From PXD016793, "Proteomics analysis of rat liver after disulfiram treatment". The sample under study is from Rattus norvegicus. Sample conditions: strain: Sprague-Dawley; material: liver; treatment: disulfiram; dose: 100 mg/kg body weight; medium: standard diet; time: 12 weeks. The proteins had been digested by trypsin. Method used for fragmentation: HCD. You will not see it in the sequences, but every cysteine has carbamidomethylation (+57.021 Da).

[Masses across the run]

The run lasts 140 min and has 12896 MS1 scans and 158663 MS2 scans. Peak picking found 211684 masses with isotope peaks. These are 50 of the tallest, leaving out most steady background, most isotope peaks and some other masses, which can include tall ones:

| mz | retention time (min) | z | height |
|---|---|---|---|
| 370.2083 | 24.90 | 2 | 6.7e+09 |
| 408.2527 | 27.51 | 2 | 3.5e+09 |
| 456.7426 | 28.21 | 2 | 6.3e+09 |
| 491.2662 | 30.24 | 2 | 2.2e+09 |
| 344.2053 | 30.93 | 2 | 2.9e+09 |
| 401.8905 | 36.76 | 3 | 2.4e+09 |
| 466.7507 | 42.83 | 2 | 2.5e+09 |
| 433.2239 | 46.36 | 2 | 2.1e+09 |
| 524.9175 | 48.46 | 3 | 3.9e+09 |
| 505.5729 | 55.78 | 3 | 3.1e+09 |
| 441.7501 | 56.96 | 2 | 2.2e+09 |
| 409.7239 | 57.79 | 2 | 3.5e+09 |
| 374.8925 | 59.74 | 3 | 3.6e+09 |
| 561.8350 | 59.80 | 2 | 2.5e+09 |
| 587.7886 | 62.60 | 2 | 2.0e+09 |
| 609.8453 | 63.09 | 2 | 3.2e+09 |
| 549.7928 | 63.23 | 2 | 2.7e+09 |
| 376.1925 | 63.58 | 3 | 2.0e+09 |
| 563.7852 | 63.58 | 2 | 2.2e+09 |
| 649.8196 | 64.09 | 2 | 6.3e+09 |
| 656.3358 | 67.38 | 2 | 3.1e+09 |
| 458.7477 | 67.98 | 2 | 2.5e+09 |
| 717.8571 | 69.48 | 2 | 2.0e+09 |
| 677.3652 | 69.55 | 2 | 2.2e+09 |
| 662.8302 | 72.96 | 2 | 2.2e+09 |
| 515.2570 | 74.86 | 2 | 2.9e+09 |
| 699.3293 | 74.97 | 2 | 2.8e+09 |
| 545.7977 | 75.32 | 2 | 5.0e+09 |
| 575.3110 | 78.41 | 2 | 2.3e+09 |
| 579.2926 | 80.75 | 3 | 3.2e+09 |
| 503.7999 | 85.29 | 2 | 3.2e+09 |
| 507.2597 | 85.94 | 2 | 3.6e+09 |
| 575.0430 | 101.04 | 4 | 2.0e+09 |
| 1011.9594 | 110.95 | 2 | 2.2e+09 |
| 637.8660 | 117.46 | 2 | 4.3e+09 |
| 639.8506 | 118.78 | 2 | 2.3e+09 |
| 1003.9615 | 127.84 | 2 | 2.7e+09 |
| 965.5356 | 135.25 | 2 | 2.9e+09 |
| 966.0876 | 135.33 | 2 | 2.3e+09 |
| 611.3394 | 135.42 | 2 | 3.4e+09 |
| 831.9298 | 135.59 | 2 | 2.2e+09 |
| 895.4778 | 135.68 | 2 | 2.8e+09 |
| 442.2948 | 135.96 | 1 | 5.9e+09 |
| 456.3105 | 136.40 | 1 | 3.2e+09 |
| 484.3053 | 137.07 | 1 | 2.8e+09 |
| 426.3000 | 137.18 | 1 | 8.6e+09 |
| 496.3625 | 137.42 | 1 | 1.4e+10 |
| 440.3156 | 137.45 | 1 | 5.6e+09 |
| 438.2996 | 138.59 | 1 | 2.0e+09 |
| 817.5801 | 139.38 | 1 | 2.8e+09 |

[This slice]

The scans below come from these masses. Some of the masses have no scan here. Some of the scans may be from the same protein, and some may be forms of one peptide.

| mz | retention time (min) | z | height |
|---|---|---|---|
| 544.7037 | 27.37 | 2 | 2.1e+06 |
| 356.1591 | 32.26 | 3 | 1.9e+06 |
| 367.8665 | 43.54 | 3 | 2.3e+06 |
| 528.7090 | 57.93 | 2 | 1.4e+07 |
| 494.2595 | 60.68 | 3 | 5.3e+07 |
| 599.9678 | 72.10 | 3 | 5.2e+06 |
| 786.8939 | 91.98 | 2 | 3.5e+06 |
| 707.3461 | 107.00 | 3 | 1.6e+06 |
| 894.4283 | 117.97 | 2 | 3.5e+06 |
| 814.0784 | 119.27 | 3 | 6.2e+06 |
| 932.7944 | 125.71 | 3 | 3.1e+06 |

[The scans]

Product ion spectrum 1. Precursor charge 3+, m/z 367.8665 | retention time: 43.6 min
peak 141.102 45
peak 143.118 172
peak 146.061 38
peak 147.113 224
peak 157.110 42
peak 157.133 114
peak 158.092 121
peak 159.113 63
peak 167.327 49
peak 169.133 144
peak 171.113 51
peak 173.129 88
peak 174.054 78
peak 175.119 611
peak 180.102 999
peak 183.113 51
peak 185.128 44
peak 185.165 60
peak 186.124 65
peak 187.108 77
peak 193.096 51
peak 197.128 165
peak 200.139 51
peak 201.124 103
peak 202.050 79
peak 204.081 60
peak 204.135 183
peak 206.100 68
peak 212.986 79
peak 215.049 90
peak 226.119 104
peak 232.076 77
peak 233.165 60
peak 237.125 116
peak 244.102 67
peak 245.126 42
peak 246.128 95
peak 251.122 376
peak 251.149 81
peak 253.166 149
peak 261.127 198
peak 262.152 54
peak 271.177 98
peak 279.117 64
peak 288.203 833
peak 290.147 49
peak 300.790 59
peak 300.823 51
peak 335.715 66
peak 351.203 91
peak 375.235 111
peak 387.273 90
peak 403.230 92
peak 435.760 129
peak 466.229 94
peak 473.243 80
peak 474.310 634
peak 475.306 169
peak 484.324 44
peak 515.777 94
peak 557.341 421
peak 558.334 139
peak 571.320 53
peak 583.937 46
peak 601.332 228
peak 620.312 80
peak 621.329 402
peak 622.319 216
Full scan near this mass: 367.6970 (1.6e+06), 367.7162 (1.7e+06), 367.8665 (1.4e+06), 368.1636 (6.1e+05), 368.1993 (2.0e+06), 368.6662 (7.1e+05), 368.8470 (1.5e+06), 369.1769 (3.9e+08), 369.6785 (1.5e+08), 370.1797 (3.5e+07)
Labelled peaks: y1 = 175.119, y2 = 262.152, y3 = 375.235, y5 = 601.332, y7^2+ = 435.760, y8^2+ = 515.777, b2 = 232.076, y1-H2O = 157.110, y1-NH3 = 158.092, y2-NH3 = 245.126, a2 = 204.081
Shortlist:
1) ACIRPEISR, 90%

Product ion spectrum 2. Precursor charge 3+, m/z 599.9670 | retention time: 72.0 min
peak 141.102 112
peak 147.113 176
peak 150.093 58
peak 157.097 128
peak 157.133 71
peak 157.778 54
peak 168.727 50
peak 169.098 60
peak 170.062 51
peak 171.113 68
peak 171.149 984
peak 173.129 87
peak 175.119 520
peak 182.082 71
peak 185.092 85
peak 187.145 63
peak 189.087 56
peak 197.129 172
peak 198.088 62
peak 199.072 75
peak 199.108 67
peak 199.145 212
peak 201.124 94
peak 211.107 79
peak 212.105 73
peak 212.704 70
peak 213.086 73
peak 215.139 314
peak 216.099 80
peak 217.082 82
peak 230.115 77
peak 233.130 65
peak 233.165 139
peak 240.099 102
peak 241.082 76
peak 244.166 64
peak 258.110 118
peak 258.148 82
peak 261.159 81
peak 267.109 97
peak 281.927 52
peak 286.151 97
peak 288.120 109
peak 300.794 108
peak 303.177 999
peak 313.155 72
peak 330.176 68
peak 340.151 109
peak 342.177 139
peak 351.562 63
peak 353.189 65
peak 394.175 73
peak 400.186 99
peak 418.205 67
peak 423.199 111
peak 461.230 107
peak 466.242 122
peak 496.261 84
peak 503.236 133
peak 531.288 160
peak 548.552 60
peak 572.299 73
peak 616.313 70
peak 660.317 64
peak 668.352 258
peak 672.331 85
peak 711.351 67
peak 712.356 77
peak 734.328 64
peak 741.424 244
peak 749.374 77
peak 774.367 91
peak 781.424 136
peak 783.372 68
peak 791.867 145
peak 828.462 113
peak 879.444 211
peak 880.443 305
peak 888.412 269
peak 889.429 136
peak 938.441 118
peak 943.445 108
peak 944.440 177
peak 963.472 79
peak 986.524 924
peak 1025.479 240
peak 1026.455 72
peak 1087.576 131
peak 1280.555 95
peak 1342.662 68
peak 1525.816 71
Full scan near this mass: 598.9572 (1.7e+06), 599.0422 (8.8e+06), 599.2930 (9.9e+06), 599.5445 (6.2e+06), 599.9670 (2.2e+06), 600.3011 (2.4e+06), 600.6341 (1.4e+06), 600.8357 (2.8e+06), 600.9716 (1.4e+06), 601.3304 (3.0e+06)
Labelled peaks: y1 = 175.119, y2 = 303.177, y3 = 418.205, y4 = 531.288, y6 = 774.367, y7 = 888.412, y8 = 1025.479, y11 = 1342.662, b2 = 199.145, y2-NH3 = 286.151, y3-H2O = 400.186, y13-NH3^2+ = 791.867, a2 = 171.149
Shortlist:
1) VVQEFGLHNENLDQR, 99%

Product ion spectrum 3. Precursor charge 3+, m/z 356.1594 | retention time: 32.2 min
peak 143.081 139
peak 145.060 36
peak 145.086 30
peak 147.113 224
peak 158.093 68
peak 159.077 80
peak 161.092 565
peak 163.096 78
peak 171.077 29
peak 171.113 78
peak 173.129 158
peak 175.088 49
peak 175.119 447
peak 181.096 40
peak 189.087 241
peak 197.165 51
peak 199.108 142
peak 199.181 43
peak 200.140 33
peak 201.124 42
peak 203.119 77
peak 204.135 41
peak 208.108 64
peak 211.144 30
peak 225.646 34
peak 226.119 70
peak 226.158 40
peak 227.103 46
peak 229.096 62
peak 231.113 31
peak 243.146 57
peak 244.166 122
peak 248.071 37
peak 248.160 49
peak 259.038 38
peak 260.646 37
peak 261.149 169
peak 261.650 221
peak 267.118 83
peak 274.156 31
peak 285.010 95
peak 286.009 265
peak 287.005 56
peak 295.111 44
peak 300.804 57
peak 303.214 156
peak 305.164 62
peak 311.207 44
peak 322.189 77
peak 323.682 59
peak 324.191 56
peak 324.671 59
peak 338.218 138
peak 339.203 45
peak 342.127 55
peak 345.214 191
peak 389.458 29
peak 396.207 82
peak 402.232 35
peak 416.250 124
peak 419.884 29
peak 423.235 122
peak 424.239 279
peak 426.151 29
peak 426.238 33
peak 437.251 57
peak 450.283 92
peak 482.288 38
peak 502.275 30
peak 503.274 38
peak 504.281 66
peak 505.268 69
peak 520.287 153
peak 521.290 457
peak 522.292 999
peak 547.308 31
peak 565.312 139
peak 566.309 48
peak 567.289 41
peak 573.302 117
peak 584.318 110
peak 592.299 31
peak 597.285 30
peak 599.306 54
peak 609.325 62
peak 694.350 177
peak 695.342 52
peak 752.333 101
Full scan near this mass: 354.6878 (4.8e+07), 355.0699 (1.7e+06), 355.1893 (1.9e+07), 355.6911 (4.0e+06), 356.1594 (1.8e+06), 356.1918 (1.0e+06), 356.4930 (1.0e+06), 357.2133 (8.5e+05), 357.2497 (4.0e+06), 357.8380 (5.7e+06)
Labelled peaks: y1 = 175.119, y2 = 303.214, y3 = 450.283, y3^2+ = 225.646, y4 = 565.312, y5 = 694.350, y6^2+ = 396.207, y1-NH3 = 158.093, y4-H2O = 547.308, y4-H2O^2+ = 274.156, a2 = 248.071
Shortlist:
1) DCPEDFKR, 90%

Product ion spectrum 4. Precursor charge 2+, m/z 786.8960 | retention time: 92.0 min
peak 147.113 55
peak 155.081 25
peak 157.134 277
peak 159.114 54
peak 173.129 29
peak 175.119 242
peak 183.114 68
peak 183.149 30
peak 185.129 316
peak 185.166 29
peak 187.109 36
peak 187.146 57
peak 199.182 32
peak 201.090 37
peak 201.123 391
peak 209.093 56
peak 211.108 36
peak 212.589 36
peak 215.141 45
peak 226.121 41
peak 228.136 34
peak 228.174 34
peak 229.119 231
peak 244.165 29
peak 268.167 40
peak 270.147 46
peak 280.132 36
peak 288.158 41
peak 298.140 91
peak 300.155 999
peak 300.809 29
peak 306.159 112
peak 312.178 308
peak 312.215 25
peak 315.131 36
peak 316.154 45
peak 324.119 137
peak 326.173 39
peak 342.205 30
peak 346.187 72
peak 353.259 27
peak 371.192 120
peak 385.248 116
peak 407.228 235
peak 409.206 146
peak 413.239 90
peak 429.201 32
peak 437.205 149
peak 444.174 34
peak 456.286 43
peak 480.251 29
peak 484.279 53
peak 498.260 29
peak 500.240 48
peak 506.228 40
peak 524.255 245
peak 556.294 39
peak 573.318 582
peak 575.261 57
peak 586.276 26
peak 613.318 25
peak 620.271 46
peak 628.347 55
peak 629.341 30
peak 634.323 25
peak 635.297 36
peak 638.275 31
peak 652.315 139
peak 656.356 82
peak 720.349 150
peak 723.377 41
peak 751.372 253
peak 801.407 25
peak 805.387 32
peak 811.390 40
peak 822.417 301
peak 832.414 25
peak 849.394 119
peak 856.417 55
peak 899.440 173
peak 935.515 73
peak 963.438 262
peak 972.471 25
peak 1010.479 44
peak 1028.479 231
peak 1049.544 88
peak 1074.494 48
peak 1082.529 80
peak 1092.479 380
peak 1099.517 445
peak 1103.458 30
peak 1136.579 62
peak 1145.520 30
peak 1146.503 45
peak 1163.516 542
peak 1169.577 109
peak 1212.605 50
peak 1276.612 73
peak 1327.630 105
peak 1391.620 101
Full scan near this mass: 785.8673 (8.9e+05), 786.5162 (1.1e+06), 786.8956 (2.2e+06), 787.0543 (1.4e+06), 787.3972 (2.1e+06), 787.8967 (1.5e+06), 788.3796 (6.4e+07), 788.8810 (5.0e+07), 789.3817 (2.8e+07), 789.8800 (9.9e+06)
Labelled peaks: y1 = 175.119, y2 = 312.178, y4 = 524.255, y5 = 652.315, y7 = 822.417, y8 = 935.515, y10 = 1136.579, b2 = 209.093, b3 = 324.119, b4 = 437.205, b6 = 638.275, b7 = 751.372, b10 = 1049.544, y5-NH3 = 635.297, b5-H2O = 506.228, b6-H2O = 620.271, b8-NH3 = 805.387, a4 = 409.206, int PDL = 326.173
Shortlist:
1) (pyro)-QPDLSNIAVQPDHR, 99%

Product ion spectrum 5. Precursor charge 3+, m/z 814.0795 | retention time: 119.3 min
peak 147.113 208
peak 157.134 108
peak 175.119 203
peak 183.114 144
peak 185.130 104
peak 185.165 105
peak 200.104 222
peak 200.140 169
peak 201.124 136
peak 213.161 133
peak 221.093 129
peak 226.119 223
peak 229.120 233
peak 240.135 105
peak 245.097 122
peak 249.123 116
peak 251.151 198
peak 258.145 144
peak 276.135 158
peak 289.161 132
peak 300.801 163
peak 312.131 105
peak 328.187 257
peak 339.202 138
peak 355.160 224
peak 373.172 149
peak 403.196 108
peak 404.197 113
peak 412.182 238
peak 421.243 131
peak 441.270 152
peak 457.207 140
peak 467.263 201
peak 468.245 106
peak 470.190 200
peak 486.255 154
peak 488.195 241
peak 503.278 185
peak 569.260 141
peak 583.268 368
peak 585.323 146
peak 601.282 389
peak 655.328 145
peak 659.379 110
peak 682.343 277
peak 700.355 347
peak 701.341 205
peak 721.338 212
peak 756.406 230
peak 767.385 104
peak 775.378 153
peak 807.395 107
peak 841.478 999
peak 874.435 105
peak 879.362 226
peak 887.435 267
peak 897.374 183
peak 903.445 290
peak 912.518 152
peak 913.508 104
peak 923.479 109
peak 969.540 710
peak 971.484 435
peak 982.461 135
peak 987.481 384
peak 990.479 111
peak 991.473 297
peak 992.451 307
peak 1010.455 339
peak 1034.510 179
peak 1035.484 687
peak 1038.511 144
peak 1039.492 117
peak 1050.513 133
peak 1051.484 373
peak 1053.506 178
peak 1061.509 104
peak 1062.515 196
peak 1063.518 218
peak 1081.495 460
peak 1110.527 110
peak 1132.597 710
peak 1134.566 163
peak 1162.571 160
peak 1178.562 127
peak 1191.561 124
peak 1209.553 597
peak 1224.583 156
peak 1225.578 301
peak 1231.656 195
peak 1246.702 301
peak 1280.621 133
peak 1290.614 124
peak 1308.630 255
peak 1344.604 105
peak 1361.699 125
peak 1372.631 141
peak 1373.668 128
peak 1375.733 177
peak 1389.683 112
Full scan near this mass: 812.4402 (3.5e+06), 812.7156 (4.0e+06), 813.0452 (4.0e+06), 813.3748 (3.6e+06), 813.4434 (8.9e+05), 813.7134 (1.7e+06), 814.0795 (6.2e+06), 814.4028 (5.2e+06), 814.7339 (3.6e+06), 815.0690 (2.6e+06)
Labelled peaks: y1 = 147.113, y4 = 503.278, y7 = 841.478, y7^2+ = 421.243, y8 = 912.518, y9 = 969.540, y10 = 1132.597, y11 = 1231.656, b7 = 897.374, b8 = 1010.455, b9 = 1081.495, b10 = 1209.553, b11 = 1308.630, y2-H2O = 258.145, y4-NH3 = 486.255, b7-H2O = 879.362, b8-H2O = 992.451, b10-H2O = 1191.561, b11-H2O = 1290.614, a8 = 982.461, a9 = 1053.506, a11 = 1280.621, int GAP = 226.119, int PQL = 339.202, int PQLQ = 467.263
Shortlist:
1) EAYDRDFLAQVYGAPQLQVEK, 99%

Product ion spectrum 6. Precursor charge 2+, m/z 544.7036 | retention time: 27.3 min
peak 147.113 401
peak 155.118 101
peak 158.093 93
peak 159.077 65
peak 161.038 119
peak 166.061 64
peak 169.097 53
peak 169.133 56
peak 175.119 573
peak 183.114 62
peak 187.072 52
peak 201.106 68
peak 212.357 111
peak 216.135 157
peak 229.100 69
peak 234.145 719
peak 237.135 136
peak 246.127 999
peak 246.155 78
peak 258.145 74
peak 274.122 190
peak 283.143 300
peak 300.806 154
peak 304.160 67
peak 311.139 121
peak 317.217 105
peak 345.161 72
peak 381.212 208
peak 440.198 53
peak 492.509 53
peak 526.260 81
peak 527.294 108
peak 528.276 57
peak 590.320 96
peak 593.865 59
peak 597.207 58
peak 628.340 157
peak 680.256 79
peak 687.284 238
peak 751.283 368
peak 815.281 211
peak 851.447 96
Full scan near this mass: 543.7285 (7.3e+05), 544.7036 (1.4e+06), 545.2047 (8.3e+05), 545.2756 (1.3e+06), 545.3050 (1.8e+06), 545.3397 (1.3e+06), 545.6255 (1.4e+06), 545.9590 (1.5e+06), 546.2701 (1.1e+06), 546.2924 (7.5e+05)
Labelled peaks: y1 = 175.119, y4 = 597.207, y6 = 815.281, b2 = 274.122, b3 = 345.161, y1-NH3 = 158.093, y6-CH4SO = 751.283, a2 = 246.127
Shortlist:
1) CIAM(ox)CM(ox)DR, 99%

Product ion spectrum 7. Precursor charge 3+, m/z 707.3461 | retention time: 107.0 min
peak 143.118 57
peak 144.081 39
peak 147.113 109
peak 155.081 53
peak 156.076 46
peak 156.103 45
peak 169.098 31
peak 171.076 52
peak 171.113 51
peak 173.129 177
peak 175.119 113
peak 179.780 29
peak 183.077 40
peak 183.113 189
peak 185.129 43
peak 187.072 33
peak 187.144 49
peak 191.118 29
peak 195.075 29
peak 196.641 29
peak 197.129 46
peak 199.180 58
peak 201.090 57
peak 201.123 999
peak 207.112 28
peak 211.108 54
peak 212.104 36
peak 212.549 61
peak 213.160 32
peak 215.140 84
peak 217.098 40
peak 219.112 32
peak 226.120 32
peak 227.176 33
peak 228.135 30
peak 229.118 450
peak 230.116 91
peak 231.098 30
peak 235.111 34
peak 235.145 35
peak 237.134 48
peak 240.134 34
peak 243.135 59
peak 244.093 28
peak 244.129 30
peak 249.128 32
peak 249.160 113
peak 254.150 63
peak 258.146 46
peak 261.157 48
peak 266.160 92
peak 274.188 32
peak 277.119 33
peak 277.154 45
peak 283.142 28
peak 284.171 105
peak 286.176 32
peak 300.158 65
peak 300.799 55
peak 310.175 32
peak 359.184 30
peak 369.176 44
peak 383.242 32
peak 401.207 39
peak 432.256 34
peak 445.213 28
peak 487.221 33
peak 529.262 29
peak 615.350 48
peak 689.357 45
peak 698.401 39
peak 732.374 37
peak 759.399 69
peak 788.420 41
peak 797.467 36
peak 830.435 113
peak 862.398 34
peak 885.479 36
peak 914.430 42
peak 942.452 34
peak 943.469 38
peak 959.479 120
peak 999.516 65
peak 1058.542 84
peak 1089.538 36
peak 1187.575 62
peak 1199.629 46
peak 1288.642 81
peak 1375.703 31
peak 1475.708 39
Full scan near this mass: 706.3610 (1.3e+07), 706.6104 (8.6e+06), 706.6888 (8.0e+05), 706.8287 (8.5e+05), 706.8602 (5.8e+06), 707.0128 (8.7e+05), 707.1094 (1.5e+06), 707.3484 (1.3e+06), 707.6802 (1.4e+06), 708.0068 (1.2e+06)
Labelled peaks: y1 = 147.113, y5 = 615.350, y7 = 759.399, y8 = 830.435, y9 = 959.479, y10 = 1058.542, y11 = 1187.575, y12 = 1288.642, b2 = 229.118, b3 = 300.158, y9-NH3 = 942.452, b2-H2O = 211.108, b4-H2O = 369.176, b9-H2O = 914.430, a2 = 201.123, int LEAM = 445.213
Shortlist:
1) DLASLEAMTEVEAGSPENKK via the M+1 peak, 98%

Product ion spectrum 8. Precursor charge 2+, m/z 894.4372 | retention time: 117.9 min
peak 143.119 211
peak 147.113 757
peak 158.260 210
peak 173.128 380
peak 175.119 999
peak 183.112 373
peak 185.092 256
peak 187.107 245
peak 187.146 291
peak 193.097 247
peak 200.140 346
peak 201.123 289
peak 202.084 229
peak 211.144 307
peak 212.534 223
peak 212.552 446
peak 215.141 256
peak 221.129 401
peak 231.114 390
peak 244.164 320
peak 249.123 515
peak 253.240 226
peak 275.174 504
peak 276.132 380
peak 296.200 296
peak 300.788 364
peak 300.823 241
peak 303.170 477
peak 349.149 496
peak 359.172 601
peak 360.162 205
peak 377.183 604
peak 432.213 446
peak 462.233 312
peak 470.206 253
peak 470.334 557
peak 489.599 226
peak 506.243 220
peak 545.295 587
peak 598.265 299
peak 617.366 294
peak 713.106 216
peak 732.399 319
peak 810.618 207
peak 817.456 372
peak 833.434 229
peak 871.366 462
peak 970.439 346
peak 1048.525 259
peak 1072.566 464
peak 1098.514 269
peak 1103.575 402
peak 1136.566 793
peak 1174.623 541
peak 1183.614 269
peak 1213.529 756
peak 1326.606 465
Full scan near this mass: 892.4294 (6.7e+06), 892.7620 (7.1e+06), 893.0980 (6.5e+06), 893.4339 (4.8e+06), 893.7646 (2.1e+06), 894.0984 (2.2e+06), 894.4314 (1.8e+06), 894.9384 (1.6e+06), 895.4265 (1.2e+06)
Labelled peaks: y1 = 147.113, y3 = 470.206, y4 = 598.265, y6 = 871.366, y7 = 970.439, y8 = 1098.514, y9 = 1213.529, y10 = 1326.606, b3 = 349.149, b4 = 462.233
Shortlist:
1) FSNILDQVCIQCYK, 90%

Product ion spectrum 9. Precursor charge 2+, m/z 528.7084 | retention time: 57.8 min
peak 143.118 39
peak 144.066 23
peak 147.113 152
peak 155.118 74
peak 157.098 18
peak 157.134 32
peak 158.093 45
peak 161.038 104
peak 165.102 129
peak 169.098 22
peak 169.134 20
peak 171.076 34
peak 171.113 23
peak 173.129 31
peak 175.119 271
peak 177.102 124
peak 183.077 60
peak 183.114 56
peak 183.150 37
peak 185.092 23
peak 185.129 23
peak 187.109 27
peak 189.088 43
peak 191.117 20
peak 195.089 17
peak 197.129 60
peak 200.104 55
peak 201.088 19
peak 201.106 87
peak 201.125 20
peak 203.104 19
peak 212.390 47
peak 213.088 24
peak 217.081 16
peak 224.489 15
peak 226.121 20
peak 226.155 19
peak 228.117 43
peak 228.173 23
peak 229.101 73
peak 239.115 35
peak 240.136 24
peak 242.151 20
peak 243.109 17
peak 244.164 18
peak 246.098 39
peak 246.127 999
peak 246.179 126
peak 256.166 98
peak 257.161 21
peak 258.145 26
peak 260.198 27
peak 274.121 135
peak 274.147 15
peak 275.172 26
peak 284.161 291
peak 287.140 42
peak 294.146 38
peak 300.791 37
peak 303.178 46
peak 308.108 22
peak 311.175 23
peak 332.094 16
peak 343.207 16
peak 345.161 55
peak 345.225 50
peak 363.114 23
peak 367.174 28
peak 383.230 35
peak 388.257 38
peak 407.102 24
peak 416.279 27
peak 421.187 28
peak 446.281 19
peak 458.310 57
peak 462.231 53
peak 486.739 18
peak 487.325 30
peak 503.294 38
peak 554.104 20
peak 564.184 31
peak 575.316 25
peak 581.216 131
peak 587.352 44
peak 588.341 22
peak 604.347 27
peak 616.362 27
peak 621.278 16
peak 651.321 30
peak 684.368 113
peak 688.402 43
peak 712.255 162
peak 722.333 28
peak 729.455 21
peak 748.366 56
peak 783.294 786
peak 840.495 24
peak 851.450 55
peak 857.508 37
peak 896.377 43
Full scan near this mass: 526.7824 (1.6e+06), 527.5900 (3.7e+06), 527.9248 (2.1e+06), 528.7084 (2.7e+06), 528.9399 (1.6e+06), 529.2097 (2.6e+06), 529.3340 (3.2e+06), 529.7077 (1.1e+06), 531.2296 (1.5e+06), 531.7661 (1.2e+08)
Relative to scan 6, the neutral mass is about 31.99 Da lighter. Shared peaks include that scan's b2, b3 and y1. Moved by the same mass: that scan's y6 to 783.294.
Labelled peaks: y1 = 175.119, y3 = 421.187, y4 = 581.216, y5 = 712.255, y6 = 783.294, y7 = 896.377, b2 = 274.121, b3 = 345.161, y1-NH3 = 158.093, y4-NH3 = 564.184, a2 = 246.127, int IA-CO = 157.134, int IA = 185.129, int AMC = 363.114, int CMD = 407.102
Shortlist:
1) CIAMCMDR, 99%

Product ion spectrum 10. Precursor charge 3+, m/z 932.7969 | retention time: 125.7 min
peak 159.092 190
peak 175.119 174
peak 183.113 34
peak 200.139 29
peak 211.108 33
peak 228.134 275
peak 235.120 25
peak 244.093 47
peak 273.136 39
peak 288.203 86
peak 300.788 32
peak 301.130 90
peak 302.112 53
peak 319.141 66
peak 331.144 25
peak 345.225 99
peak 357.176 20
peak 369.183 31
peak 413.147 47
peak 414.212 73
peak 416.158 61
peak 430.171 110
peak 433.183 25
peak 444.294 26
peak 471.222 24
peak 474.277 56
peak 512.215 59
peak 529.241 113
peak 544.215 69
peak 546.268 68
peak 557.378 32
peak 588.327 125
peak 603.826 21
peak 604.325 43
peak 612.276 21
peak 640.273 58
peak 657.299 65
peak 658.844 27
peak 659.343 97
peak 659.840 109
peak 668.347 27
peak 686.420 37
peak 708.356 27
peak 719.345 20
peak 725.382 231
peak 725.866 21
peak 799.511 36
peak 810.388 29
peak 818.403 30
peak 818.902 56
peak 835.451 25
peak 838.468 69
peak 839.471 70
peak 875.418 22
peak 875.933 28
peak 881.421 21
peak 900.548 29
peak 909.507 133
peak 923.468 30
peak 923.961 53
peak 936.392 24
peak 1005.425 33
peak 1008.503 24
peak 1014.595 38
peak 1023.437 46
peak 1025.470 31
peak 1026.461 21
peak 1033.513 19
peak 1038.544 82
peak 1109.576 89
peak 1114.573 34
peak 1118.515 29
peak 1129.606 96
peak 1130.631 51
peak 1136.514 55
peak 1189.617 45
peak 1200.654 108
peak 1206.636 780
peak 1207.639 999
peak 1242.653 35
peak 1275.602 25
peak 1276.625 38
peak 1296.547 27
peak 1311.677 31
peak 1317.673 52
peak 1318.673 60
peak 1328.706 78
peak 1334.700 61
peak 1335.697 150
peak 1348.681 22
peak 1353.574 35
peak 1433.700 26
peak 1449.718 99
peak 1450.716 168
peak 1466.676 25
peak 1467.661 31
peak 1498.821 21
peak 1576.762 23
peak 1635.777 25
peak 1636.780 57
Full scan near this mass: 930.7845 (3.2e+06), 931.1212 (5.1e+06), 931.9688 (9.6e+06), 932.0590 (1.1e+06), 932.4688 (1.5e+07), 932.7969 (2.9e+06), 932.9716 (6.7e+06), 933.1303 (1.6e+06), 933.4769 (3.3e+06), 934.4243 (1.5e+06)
Labelled peaks: y1 = 175.119, y2 = 288.203, y3 = 345.225, y4 = 444.294, y5 = 557.378, y6 = 686.420, y7 = 799.511, y8 = 900.548, y9 = 1014.595, y10 = 1129.606, y11 = 1200.654, y12 = 1328.706, y14 = 1498.821, b2 = 235.120, b6 = 719.345, b8 = 936.392, b9 = 1023.437, b9^2+ = 512.215, b10 = 1136.514, b11 = 1296.547, b12 = 1353.574, b13 = 1466.676, y12-NH3 = 1311.677, b9-H2O = 1005.425, b10-H2O = 1118.515, b11-NH3^2+ = 640.273
Shortlist:
1) HPELQNCGSLCGLQADNTLELVGLR via the M+2 peak, 99%

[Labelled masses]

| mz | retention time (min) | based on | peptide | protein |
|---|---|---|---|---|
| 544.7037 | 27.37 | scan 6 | CIAM(ox)CM(ox)DR | Timm13 |
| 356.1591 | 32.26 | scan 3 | DCPEDFKR | Tut7 |
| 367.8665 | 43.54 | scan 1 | ACIRPEISR | Mgat1 |
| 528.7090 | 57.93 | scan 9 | CIAMCMDR | Timm13 |
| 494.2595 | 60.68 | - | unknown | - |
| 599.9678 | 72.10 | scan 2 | VVQEFGLHNENLDQR | Tut7 |
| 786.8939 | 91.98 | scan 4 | (pyro)-QPDLSNIAVQPDHR | Mgat1 |
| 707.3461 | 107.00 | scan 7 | DLASLEAMTEVEAGSPENKK via the M+1 peak | Tut7 |
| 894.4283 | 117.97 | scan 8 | FSNILDQVCIQCYK | Tut7 |
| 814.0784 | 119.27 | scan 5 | EAYDRDFLAQVYGAPQLQVEK | Mgat1 |
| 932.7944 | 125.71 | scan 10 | HPELQNCGSLCGLQADNTLELVGLR via the M+2 peak | Tut7 |

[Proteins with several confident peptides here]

- Scans 1, 4 and 5: 3 peptides of Alpha-1,3-mannosyl-glycoprotein 2-beta-N-acetylglucosaminyltransferase (Mgat1, Q09325). These scans cover residues 166-179, 304-312 and 354-374 of its 447 residues.
- Scans 2, 3, 7, 8 and 10: 5 peptides of RNA uridylyltransferase (Tut7, A0A8I6GE00). These scans cover residues 158-177, 302-316, 772-796, 981-988 and 1001-1014 of its 1539 residues.